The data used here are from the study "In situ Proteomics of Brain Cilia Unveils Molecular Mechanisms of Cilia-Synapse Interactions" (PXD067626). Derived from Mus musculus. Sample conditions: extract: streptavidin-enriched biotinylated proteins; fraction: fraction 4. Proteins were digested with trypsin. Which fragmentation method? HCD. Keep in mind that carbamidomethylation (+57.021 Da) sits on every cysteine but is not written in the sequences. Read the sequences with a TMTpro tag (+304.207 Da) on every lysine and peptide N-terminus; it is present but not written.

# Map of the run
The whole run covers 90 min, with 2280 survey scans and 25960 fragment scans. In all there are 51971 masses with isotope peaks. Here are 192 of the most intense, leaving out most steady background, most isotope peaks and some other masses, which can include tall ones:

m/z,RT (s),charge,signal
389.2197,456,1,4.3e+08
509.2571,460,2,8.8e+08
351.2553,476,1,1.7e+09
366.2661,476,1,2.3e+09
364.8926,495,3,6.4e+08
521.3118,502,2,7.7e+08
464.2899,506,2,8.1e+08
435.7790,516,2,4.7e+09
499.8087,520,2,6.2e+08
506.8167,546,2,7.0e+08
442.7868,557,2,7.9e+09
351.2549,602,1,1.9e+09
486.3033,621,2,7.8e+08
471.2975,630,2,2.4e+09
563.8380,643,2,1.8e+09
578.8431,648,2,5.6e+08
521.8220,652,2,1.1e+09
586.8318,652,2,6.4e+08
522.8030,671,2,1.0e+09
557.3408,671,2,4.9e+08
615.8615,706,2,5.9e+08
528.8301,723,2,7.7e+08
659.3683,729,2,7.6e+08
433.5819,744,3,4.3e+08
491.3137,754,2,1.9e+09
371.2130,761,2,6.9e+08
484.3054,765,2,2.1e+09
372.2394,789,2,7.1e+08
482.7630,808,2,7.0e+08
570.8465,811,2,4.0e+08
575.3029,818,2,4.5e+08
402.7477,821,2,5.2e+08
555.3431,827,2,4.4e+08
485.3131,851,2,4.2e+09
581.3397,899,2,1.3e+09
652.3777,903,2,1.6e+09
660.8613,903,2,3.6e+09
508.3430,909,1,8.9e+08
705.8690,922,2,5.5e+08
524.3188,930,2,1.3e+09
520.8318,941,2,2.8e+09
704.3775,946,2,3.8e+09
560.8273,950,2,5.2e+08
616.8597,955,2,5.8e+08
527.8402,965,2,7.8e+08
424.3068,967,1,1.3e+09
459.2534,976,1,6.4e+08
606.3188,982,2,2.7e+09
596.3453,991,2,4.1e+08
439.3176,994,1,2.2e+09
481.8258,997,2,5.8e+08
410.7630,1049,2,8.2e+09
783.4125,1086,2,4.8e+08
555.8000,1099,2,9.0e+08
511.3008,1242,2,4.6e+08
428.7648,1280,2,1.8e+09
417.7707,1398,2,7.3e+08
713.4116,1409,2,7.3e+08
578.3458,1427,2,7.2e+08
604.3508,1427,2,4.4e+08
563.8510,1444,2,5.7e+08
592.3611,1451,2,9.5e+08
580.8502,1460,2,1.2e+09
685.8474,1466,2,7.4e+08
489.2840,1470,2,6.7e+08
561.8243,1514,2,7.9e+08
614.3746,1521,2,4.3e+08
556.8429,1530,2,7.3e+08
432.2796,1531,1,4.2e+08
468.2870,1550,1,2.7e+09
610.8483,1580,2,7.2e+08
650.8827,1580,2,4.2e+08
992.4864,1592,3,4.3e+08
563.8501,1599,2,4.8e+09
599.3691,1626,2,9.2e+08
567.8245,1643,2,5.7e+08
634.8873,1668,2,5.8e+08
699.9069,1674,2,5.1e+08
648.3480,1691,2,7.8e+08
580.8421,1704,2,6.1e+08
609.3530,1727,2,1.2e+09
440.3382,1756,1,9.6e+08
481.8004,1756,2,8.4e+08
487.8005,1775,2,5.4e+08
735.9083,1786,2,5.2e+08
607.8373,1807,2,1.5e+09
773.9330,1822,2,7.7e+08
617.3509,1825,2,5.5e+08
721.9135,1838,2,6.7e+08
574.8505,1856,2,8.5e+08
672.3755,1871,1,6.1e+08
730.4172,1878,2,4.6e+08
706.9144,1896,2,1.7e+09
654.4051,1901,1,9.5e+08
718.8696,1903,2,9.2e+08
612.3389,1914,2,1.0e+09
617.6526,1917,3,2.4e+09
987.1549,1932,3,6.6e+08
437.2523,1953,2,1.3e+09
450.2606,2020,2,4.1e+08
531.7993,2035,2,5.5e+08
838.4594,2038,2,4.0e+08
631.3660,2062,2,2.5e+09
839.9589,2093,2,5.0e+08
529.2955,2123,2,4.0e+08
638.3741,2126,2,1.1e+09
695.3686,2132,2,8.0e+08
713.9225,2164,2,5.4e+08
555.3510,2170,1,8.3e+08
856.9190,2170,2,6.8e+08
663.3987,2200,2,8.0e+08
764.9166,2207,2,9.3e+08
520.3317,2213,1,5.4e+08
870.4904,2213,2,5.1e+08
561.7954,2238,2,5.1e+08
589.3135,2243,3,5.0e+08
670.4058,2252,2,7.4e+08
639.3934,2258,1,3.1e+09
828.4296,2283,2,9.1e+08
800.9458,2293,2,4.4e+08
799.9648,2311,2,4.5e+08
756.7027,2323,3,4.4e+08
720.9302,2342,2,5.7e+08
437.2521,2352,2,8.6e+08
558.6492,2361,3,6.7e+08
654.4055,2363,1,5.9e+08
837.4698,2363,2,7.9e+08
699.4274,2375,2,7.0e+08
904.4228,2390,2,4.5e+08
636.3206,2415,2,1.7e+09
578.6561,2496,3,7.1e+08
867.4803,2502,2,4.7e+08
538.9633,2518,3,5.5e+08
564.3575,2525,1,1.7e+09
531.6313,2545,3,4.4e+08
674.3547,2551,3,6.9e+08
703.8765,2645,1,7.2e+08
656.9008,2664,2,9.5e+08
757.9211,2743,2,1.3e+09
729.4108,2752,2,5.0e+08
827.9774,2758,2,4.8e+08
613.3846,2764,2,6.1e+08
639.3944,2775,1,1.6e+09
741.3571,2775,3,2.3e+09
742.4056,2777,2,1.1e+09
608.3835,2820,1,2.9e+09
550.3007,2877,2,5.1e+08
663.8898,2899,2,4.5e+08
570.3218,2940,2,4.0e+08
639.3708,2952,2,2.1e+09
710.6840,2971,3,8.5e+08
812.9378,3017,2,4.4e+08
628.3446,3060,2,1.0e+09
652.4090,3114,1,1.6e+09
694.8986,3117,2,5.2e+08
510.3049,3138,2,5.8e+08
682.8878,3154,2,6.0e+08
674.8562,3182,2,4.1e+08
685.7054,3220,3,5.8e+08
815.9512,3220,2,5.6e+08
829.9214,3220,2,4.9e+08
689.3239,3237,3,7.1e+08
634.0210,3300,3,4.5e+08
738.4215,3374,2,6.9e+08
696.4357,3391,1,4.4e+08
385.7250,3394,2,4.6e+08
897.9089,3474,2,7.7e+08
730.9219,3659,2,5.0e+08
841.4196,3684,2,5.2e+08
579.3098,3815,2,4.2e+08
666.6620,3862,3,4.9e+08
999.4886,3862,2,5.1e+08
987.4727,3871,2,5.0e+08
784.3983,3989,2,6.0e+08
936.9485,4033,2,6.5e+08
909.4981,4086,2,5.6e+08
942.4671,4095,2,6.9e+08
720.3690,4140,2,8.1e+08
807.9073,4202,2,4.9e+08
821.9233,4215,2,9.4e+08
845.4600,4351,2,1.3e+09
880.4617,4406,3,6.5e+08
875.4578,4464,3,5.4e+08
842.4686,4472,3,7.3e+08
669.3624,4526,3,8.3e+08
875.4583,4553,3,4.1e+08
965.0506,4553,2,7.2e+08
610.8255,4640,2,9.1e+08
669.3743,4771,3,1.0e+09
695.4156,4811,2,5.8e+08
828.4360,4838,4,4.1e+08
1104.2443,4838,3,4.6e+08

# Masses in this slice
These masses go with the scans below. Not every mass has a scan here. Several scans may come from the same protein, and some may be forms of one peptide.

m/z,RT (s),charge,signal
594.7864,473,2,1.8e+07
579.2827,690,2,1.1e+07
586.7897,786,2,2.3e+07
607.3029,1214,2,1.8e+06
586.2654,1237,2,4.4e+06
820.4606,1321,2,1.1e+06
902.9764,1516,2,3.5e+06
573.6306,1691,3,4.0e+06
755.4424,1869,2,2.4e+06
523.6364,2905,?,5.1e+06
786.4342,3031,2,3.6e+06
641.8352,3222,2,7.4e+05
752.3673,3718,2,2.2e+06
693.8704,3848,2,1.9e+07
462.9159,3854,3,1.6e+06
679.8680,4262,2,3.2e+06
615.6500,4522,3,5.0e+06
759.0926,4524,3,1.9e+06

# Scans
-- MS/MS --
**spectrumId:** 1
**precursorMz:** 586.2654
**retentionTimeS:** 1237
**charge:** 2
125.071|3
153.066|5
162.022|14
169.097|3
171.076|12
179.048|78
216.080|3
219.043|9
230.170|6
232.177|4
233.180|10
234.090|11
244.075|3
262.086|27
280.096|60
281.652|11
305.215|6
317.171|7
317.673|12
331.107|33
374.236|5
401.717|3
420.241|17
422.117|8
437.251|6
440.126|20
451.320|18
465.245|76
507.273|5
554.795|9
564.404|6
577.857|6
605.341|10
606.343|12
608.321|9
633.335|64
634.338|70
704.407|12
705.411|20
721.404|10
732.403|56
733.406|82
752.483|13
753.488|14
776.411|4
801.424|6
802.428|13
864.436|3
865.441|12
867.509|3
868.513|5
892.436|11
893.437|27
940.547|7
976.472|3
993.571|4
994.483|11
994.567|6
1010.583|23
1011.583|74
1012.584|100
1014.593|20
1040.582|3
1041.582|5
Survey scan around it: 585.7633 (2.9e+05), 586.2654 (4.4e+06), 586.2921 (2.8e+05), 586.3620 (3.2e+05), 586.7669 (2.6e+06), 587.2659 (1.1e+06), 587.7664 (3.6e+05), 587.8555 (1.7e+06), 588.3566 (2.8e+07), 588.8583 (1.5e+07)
Assignments: 179.05: y1 | 280.10: y2 | 440.13: y3 | 465.25: b1 | 633.34: b3 | 732.40: b4 | 892.44: b5 | 262.09: y2-H2O | 422.12: y3-H2O | 437.25: a1 | 605.34: a3 | 704.41: a4 | 864.44: a5 | 305.22: cleaved tag
Best match: CPAVCTC [very strong, 98%]

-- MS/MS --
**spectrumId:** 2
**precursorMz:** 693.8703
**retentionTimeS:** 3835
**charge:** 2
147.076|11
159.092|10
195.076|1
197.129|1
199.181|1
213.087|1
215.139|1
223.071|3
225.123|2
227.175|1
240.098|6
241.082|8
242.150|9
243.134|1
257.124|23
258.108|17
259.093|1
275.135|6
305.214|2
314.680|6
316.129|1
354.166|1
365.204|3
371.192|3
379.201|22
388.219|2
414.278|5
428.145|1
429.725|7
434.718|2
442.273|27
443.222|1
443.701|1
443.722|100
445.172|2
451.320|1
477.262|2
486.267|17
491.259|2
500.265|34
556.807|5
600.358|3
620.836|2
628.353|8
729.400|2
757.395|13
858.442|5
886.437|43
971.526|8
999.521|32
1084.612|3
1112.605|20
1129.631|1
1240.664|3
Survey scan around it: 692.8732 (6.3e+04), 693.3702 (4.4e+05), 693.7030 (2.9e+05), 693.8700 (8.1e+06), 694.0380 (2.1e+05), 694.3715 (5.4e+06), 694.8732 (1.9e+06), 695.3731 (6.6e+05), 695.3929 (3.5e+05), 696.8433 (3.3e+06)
Assignments: 147.08: y1 | 275.14: y2 | 388.22: y3 | 442.27: b1 | 628.35: b2 | 757.40: b3 | 886.44: b4 | 443.72: b4 2+ | 999.52: b5 | 500.27: b5 2+ | 1112.61: b6 | 556.81: b6 2+ | 1240.66: b7 | 620.84: b7 2+ | 257.12: y2-H2O | 258.11: y2-NH3 | 371.19: y3-NH3 | 434.72: b4-H2O 2+ | 491.26: b5-H2O 2+ | 414.28: a1 | 600.36: a2 | 729.40: a3 | 858.44: a4 | 971.53: a5 | 1084.61: a6 | 199.18: internal IL-CO | 215.14: internal EI-CO | 225.12: internal EI-H2O | 227.18: internal IL | 241.08: internal EE-H2O | 242.15: internal LQ | 243.13: internal EI | 259.09: internal EE | 316.13: internal WE | 445.17: internal WEE | 159.09: imm. W | 305.21: cleaved tag
Best match: HWEEILQQ [very strong, 99%]

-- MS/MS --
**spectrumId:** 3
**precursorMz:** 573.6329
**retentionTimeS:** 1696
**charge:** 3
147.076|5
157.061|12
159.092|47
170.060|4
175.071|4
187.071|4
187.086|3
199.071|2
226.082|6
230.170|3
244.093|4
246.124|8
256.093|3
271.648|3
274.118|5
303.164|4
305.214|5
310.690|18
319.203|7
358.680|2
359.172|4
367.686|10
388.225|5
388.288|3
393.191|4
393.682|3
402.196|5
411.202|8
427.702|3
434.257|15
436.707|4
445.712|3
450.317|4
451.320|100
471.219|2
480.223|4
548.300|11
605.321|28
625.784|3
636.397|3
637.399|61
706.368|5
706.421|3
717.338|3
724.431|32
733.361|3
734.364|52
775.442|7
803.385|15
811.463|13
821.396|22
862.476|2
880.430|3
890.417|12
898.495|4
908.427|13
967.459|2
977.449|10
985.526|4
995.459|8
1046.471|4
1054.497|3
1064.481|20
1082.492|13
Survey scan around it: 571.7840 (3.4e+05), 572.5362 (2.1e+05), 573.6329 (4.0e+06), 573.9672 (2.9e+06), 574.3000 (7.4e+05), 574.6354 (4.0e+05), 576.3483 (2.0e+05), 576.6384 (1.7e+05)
Assignments: 451.32: y1 | 637.40: y2 | 319.20: y2 2+ | 724.43: y3 | 811.46: y4 | 898.50: y5 | 985.53: y6 | 434.26: b1 | 548.30: b2 | 605.32: b3 | 734.36: b4 | 821.40: b5 | 908.43: b6 | 995.46: b7 | 1082.49: b8 | 310.69: y2-NH3 2+ | 706.42: y3-H2O | 717.34: b4-NH3 | 803.39: b5-H2O | 890.42: b6-H2O | 977.45: b7-H2O | 1064.48: b8-H2O | 706.37: a4 | 880.43: a6 | 967.46: a7 | 1054.50: a8 | 147.08: internal SS-CO | 157.06: internal SS-H2O | 175.07: internal SS | 187.07: internal GE | 246.12: internal SW-CO | 274.12: internal SW | 159.09: imm. W | 305.21: cleaved tag
Best match: ENGESSSSWK [very strong, 99%]

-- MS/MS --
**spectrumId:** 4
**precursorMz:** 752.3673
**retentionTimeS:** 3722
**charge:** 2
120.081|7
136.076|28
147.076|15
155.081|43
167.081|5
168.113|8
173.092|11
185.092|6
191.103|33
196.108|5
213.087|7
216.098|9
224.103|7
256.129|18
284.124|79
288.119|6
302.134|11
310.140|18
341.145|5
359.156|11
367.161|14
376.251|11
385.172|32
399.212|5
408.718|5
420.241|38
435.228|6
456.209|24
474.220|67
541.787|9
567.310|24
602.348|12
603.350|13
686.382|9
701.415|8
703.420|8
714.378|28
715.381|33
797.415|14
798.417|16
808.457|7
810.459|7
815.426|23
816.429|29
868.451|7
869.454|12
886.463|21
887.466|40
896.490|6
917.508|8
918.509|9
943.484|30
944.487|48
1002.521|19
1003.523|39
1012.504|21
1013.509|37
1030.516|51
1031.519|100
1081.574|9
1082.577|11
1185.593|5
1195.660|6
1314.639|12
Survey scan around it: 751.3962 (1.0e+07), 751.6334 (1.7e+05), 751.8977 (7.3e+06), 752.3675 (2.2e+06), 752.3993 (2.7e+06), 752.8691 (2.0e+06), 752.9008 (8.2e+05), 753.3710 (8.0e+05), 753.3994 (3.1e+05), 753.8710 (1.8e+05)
Assignments: 191.10: y2 | 474.22: y5 | 420.24: b1 | 567.31: b2 | 714.38: b3 | 815.43: b4 | 886.46: b5 | 943.48: b6 | 1030.52: b7 | 173.09: y2-H2O | 302.13: y3-H2O | 359.16: y4-H2O | 456.21: y5-H2O | 797.42: b4-H2O | 868.45: b5-H2O | 1012.50: b7-H2O | 686.38: a3 | 1002.52: a7 | 216.10: internal AGS | 284.12: internal PGE | 288.12: internal GET | 385.17: internal PGET | 120.08: imm. F
Best match: DFFTAGSPGETA [very strong, 99%]

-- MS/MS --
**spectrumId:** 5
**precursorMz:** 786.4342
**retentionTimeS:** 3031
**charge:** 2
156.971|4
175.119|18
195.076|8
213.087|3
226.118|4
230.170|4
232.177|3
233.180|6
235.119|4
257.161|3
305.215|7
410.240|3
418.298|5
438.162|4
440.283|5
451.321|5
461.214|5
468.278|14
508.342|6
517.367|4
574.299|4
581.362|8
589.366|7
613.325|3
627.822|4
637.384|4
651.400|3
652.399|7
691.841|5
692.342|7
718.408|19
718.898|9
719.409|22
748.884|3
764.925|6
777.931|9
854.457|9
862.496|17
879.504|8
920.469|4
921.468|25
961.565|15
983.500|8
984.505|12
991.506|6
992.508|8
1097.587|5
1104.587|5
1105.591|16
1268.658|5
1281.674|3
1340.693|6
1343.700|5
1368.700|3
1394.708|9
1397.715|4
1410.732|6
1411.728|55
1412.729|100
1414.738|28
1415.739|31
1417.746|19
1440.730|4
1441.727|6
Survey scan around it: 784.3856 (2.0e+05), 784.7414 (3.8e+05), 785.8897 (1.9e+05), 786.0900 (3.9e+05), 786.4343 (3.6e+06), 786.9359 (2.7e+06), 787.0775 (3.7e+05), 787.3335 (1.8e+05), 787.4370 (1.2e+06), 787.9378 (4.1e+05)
Assignments: 175.12: y1 | 589.37: y5 | 718.41: y6 | 920.47: y8 | 991.51: y9 | 1104.59: y10 | 468.28: b1 | 581.36: b2 | 652.40: b3 | 854.46: b5 | 983.50: b6 | 257.16: y2-NH3 | 440.28: a1 | 305.22: cleaved tag
Best match: YLASDEITTVR [very strong, 99%]

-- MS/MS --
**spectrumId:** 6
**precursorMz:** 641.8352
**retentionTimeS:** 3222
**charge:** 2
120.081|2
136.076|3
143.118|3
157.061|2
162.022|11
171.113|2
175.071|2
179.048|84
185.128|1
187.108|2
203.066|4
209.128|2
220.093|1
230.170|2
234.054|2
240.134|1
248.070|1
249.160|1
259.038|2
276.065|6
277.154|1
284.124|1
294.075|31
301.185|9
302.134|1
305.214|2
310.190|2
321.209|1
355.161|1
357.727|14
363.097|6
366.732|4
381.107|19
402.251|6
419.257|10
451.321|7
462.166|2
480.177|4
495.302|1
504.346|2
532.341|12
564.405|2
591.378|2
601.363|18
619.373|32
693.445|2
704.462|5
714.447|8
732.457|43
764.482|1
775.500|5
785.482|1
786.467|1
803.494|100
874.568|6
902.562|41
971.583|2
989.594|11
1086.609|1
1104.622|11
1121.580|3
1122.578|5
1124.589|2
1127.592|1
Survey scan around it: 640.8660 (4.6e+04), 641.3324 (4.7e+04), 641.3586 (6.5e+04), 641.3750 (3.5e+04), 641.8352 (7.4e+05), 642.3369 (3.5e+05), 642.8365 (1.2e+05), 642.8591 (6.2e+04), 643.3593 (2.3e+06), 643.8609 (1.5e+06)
Assignments: 179.05: y1 | 294.08: y2 | 381.11: y3 | 480.18: y4 | 419.26: b1 | 532.34: b2 | 619.37: b3 | 732.46: b4 | 803.49: b5 | 902.56: b6 | 989.59: b7 | 1104.62: b8 | 276.07: y2-H2O | 363.10: y3-H2O | 462.17: y4-H2O | 601.36: b3-H2O | 714.45: b4-H2O | 785.48: b5-H2O | 786.47: b5-NH3 | 971.58: b7-H2O | 1086.61: b8-H2O | 504.35: a2 | 591.38: a3 | 704.46: a4 | 775.50: a5 | 874.57: a6 | 143.12: internal AV-CO | 171.11: internal AV | 175.07: internal SD-CO | 185.13: internal LA | 187.11: internal VS | 203.07: internal SD | 284.12: internal VSD-H2O | 302.13: internal VSD | 305.21: cleaved tag
Best match: NLSLAVSDC [very strong, 99%]

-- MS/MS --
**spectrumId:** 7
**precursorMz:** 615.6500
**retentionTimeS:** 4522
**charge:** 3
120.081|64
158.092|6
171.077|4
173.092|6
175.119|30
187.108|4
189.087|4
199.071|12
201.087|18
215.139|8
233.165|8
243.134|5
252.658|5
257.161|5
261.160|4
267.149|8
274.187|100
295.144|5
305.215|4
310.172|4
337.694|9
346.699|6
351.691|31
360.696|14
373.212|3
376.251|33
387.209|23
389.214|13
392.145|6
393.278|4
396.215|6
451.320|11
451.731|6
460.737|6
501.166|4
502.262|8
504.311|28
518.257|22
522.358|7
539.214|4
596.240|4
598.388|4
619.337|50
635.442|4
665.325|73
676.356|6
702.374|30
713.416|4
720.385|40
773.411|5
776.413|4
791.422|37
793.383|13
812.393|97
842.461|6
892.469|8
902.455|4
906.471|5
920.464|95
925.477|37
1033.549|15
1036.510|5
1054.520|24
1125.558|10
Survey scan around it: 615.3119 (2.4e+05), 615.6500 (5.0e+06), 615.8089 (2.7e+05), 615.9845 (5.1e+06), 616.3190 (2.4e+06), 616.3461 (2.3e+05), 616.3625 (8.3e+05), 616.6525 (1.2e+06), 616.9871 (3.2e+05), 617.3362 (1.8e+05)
Assignments: 175.12: y1 | 274.19: y2 | 389.21: y3 | 518.26: y4 | 665.33: y5 | 812.39: y6 | 925.48: y7 | 1054.52: y8 | 1125.56: y9 | 376.25: b1 | 504.31: b2 | 619.34: b3 | 720.39: b4 | 791.42: b5 | 920.46: b6 | 1033.55: b7 | 158.09: y1-NH3 | 257.16: y2-NH3 | 1036.51: y8-H2O | 702.37: b4-H2O | 773.41: b5-H2O | 902.46: b6-H2O | 892.47: a6 | 173.09: internal TA | 201.09: internal AE | 215.14: internal EL-CO | 233.17: internal LF-CO | 243.13: internal EL | 261.16: internal LF | 267.15: internal FF-CO | 295.14: internal FF | 392.15: internal FED | 539.21: internal FFED | 120.08: imm. F | 305.22: cleaved tag
Best match: AQDTAELFFEDVR [very strong, 99%]

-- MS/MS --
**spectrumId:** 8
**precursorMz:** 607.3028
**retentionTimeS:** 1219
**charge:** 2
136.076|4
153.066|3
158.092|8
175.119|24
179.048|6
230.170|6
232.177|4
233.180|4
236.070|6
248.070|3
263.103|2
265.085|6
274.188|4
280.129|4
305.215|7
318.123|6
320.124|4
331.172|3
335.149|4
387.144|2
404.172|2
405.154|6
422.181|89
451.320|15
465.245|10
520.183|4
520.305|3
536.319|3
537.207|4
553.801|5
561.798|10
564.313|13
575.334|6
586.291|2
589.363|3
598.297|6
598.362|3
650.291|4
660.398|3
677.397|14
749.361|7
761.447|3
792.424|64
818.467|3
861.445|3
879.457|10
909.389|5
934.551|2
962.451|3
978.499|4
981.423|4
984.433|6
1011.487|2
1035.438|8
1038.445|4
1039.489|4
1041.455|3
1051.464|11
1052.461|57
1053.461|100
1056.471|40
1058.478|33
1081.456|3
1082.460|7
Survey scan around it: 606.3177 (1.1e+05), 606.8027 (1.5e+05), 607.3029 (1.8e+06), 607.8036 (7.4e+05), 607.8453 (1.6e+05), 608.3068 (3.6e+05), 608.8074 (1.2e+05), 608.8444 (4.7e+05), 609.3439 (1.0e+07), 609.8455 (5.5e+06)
Assignments: 175.12: y1 | 335.15: y2 | 422.18: y3 | 537.21: y4 | 650.29: y5 | 749.36: y6 | 465.25: b1 | 564.31: b2 | 677.40: b3 | 792.42: b4 | 879.46: b5 | 1039.49: b6 | 158.09: y1-NH3 | 318.12: y2-NH3 | 404.17: y3-H2O | 405.15: y3-NH3 | 520.18: y4-NH3 | 861.45: b5-H2O | 536.32: a2 | 1011.49: a6 | 598.30: parent-H2O 2+ | 248.07: internal SC | 305.22: cleaved tag
Best match: CVLDSCR [very strong, 99%]

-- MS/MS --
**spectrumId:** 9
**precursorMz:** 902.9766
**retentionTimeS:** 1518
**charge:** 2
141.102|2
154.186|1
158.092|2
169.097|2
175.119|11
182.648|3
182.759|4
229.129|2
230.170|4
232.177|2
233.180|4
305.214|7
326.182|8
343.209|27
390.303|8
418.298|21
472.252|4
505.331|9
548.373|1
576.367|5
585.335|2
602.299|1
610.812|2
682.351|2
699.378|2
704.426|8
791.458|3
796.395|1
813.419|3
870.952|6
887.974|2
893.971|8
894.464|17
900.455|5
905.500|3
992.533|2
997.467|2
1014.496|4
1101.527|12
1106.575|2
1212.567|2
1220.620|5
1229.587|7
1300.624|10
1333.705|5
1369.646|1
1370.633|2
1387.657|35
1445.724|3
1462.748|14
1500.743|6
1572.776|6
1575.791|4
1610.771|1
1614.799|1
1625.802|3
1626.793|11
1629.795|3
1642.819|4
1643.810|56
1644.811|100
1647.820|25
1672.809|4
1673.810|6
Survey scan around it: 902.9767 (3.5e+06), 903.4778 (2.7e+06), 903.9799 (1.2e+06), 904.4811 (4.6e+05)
Assignments: 175.12: y1 | 343.21: y3 | 472.25: y4 | 585.34: y5 | 699.38: y6 | 813.42: y7 | 900.46: y8 | 1014.50: y9 | 1101.53: y10 | 1229.59: y11 | 1300.62: y12 | 1387.66: y13 | 418.30: b1 | 505.33: b2 | 576.37: b3 | 704.43: b4 | 791.46: b5 | 905.50: b6 | 992.53: b7 | 1106.58: b8 | 1220.62: b9 | 1333.71: b10 | 1462.75: b11 | 158.09: y1-NH3 | 229.13: y2-NH3 | 326.18: y3-NH3 | 682.35: y6-NH3 | 796.40: y7-NH3 | 997.47: y9-NH3 | 1212.57: y11-NH3 | 1369.65: y13-H2O | 1370.63: y13-NH3 | 1445.72: b11-NH3 | 390.30: a1 | 548.37: a3 | 893.97: parent-H2O 2+ | 894.46: parent-NH3 2+ | 141.10: internal PA-CO | 169.10: internal PA | 305.21: cleaved tag
Best match: LSAQSNSNNIEPAR [very strong, 99%]

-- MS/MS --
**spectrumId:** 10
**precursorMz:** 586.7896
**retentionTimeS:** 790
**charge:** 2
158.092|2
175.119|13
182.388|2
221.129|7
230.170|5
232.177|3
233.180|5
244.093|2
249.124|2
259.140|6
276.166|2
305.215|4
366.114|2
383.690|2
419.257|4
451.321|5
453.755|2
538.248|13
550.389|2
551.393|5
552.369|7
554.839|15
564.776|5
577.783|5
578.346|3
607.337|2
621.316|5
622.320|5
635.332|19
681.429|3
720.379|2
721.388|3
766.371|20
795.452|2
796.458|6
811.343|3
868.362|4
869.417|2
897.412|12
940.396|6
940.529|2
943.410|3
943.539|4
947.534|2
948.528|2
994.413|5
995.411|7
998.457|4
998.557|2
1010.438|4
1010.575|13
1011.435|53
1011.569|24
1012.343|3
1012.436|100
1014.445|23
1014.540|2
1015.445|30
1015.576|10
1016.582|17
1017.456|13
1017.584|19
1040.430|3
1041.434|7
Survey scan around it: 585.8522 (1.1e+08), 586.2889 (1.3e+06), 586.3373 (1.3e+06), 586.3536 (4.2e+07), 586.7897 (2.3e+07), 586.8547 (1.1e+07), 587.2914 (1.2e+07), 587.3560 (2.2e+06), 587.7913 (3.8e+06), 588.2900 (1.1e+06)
Assignments: 175.12: y1 | 276.17: y2 | 538.25: y4 | 811.34: y7 | 635.33: b4 | 766.37: b5 | 897.41: b6 | 998.46: b7 | 158.09: y1-NH3 | 259.14: y2-NH3 | 607.34: a4 | 869.42: a6 | 577.78: parent-H2O 2+ | 305.22: cleaved tag
Best match: GSGEMMTR [strong, 95%]

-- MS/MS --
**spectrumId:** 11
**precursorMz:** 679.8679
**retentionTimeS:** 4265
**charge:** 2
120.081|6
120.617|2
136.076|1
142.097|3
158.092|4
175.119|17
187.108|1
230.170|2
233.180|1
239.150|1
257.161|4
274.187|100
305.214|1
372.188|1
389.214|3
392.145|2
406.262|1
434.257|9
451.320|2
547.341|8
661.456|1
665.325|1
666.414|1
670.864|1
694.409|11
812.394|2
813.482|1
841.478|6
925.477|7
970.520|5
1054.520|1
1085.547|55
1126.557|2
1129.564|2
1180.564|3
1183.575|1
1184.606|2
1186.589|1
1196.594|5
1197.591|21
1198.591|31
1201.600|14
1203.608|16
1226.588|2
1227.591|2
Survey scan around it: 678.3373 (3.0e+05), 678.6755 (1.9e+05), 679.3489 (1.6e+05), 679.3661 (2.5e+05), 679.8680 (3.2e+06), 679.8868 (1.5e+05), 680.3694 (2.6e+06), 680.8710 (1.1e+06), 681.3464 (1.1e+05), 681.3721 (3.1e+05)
Relative to scan 7, this peptide measures about 486.21 Da lighter. Recurring here: scan 7's y1, y2, y3, y5, y6 and y7. Moved by the same mass: that scan's b6 to 434.26 (b1 here), b7 to 547.34 (b2 here).
Assignments: 175.12: y1 | 274.19: y2 | 389.21: y3 | 665.33: y5 | 812.39: y6 | 925.48: y7 | 434.26: b1 | 547.34: b2 | 694.41: b3 | 841.48: b4 | 970.52: b5 | 1085.55: b6 | 1184.61: b7 | 158.09: y1-NH3 | 257.16: y2-NH3 | 372.19: y3-NH3 | 406.26: a1 | 666.41: a3 | 813.48: a4 | 670.86: parent-H2O 2+ | 392.15: internal FED | 120.08: imm. F | 305.21: cleaved tag
Best match: ELFFEDVR [very strong, 99%]

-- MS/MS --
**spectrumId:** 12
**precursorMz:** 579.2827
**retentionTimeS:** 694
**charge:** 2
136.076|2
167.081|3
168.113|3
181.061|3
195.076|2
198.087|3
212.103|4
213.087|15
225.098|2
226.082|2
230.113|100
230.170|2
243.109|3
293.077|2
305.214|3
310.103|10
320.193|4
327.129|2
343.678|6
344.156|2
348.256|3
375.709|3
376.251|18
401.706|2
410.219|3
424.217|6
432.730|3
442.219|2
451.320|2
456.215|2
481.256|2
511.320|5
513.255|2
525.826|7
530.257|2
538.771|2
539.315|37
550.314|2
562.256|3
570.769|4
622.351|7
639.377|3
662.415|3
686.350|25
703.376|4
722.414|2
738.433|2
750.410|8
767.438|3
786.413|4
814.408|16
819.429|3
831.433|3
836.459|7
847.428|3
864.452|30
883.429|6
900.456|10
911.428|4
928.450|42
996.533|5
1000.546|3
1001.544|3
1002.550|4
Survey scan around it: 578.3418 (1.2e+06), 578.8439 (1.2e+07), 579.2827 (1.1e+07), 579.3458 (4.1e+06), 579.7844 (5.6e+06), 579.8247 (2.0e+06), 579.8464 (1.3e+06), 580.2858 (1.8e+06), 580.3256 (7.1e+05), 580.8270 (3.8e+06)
Assignments: 230.11: y2 | 344.16: y3 | 376.25: b1 | 539.32: b2 | 686.35: b3 | 814.41: b4 | 928.45: b5 | 212.10: y2-H2O | 213.09: y2-NH3 | 327.13: y3-NH3 | 622.35: b3-CH4SO | 750.41: b4-CH4SO | 864.45: b5-CH4SO | 911.43: b5-NH3 | 348.26: a1 | 511.32: a2 | 786.41: a4 | 900.46: a5 | 570.77: parent-NH3 2+ | 243.11: internal QN | 136.08: imm. Y | 305.21: cleaved tag
Best match: AYM[Oxidation]QNPN [very strong, 98%]

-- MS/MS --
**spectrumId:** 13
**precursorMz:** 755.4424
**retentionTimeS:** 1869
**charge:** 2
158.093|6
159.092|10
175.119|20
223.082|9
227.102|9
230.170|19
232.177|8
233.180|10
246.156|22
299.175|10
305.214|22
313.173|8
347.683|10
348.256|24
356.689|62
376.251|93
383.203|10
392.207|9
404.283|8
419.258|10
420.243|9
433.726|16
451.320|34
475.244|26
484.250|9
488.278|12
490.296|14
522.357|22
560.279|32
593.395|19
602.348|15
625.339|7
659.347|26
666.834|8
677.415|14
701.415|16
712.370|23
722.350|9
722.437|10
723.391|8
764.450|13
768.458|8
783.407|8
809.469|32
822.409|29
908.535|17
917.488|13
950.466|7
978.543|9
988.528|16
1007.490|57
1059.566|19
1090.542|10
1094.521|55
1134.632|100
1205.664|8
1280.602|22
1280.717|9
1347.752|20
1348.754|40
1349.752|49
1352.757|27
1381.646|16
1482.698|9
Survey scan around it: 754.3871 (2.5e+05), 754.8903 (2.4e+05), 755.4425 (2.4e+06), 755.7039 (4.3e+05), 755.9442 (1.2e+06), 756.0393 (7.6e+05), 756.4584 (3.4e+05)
Assignments: 451.32: y1 | 522.36: y2 | 593.40: y3 | 722.44: y4 | 809.47: y5 | 908.54: y6 | 1134.63: y8 | 376.25: b1 | 602.35: b3 | 701.42: b4 | 917.49: b6 | 988.53: b7 | 1059.57: b8 | 348.26: a1 | 305.21: cleaved tag
Best match: APEVSEAAK [very strong, 99%]

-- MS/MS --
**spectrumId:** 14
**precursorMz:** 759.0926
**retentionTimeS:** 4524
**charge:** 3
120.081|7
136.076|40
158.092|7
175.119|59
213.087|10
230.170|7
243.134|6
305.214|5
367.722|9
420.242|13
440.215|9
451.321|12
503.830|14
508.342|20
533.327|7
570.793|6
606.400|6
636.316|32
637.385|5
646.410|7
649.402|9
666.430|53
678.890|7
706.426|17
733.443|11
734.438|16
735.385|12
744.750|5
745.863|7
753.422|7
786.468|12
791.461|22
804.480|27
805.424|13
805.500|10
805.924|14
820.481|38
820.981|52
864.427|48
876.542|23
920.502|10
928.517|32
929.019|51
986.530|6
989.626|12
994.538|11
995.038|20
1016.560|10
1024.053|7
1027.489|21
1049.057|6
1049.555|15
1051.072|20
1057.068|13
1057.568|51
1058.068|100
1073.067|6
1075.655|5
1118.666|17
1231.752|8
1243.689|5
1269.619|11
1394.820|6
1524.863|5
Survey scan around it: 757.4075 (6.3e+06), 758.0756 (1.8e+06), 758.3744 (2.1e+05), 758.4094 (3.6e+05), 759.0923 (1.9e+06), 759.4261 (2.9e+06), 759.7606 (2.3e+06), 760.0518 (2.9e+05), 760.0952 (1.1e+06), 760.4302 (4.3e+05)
Assignments: 175.12: y1 | 666.43: y6 | 503.83: y9 2+ | 706.43: y12 2+ | 820.48: y14 2+ | 928.52: y16 2+ | 420.24: b1 | 636.32: b3 | 735.39: b4 | 864.43: b5 | 1027.49: b6 | 1269.62: b8 | 805.42: b11 2+ | 994.54: b15 2+ | 1051.07: b16 2+ | 158.09: y1-NH3 | 649.40: y6-NH3 | 805.50: y7-NH3 | 876.54: y8-NH3 | 989.63: y9-NH3 | 1118.67: y10-NH3 | 1231.75: y11-NH3 | 1394.82: y12-NH3 | 753.42: parent-NH3 3+ | 243.13: internal LE | 136.08: imm. Y | 305.21: cleaved tag | 805.92: b11 2+ 13C | 820.98: y14 2+ 13C | 929.02: y16 2+ 13C | 995.04: b15 2+ 13C
Best match: DTDVEYLEIARPPLALR [very strong, 99%]

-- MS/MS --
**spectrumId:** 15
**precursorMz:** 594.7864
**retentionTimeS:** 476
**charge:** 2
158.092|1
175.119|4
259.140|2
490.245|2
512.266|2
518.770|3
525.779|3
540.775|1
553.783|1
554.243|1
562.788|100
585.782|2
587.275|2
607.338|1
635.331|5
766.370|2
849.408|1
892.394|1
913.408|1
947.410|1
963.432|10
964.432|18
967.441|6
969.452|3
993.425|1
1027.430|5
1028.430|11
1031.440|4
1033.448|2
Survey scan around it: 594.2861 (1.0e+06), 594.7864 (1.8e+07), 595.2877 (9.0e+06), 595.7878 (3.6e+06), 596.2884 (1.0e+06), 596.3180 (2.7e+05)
Relative to scan 10, this peptide measures about 15.99 Da heavier. Shared peaks include scan 10's b4, b5 and y1. Shifted by that mass: that scan's b6 to 913.41, y4 to 554.24.
Assignments: 175.12: y1 | 554.24: y4 | 635.33: b4 | 766.37: b5 | 913.41: b6 | 158.09: y1-NH3 | 259.14: y2-NH3 | 490.25: y4-CH4SO | 849.41: b6-CH4SO | 607.34: a4 | 562.79: parent-CH4SO 2+ | 585.78: parent-H2O 2+
Best match: GSGEMM[Oxidation]TR [strong, 85%]

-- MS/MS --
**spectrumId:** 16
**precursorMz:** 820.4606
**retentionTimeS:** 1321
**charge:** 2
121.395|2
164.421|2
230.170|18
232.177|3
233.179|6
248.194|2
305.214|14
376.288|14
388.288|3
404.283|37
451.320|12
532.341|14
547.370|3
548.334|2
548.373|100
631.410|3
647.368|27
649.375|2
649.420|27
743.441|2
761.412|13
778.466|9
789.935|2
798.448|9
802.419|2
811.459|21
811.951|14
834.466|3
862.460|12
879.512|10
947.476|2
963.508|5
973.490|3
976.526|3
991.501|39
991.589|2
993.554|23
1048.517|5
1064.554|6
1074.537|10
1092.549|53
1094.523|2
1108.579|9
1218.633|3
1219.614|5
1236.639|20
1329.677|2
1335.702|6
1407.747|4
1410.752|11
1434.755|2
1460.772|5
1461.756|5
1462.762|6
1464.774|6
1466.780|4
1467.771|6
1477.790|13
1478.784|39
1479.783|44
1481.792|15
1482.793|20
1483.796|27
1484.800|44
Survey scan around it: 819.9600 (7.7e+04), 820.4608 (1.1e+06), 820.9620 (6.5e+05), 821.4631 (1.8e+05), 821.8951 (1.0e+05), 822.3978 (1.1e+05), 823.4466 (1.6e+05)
Assignments: 451.32: y1 | 548.37: y2 | 649.42: y3 | 778.47: y4 | 879.51: y5 | 993.55: y6 | 1108.58: y7 | 1236.64: y8 | 404.28: b1 | 532.34: b2 | 647.37: b3 | 761.41: b4 | 862.46: b5 | 991.50: b6 | 1092.55: b7 | 631.41: y3-H2O | 976.53: y6-NH3 | 1218.63: y8-H2O | 1219.61: y8-NH3 | 973.49: b6-H2O | 1074.54: b7-H2O | 376.29: a1 | 834.47: a5 | 963.51: a6 | 1064.55: a7 | 811.46: parent-H2O 2+ | 811.95: parent-NH3 2+ | 305.21: cleaved tag
Best match: VQDNTETPK [very strong, 99%]

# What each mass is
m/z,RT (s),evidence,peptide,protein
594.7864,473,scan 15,GSGEMM[Oxidation]TR,Opa1
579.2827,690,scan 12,AYM[Oxidation]QNPN,Opa1
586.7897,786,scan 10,GSGEMMTR,Opa1
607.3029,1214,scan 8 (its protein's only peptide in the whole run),CVLDSCR,Nfs1 (rests on one peptide)
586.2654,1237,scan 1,CPAVCTC,Lgi1
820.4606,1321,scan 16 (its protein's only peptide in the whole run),VQDNTETPK,Chm (rests on one peptide)
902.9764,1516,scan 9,LSAQSNSNNIEPAR,Trip12
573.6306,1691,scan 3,ENGESSSSWK,Camk1d
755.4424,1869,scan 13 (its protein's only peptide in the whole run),APEVSEAAK,Maged2 (rests on one peptide)
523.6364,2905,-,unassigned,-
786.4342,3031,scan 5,YLASDEITTVR,Opa1
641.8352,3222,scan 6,NLSLAVSDC,Opa1
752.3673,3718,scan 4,DFFTAGSPGETA,Opa1
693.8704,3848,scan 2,HWEEILQQ,Opa1
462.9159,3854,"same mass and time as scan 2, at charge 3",HWEEILQQ,Opa1
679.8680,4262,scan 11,ELFFEDVR,Acadl
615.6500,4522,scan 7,AQDTAELFFEDVR,Acadl
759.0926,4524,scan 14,DTDVEYLEIARPPLALR,Lgi1

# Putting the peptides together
- Scans 1 and 14: 2 peptides of Leucine-rich glioma-inactivated protein 1 (Lgi1, Q9JIA1). These scans cover residues 42-48 and 379-395 of its 557 residues.
- Scans 2, 4, 5, 6, 10, 12 and 15: 6 peptides of Dynamin-like GTPase OPA1, mitochondrial (Opa1, P58281). These scans cover residues 181-192, 317-324, 424-430, 543-551, 615-622 and 808-818 of its 960 residues.
- Scans 7 and 11: 2 peptides of Long-chain specific acyl-CoA dehydrogenase, mitochondrial (Acadl, P51174). These scans cover residues 255-267 of its 430 residues.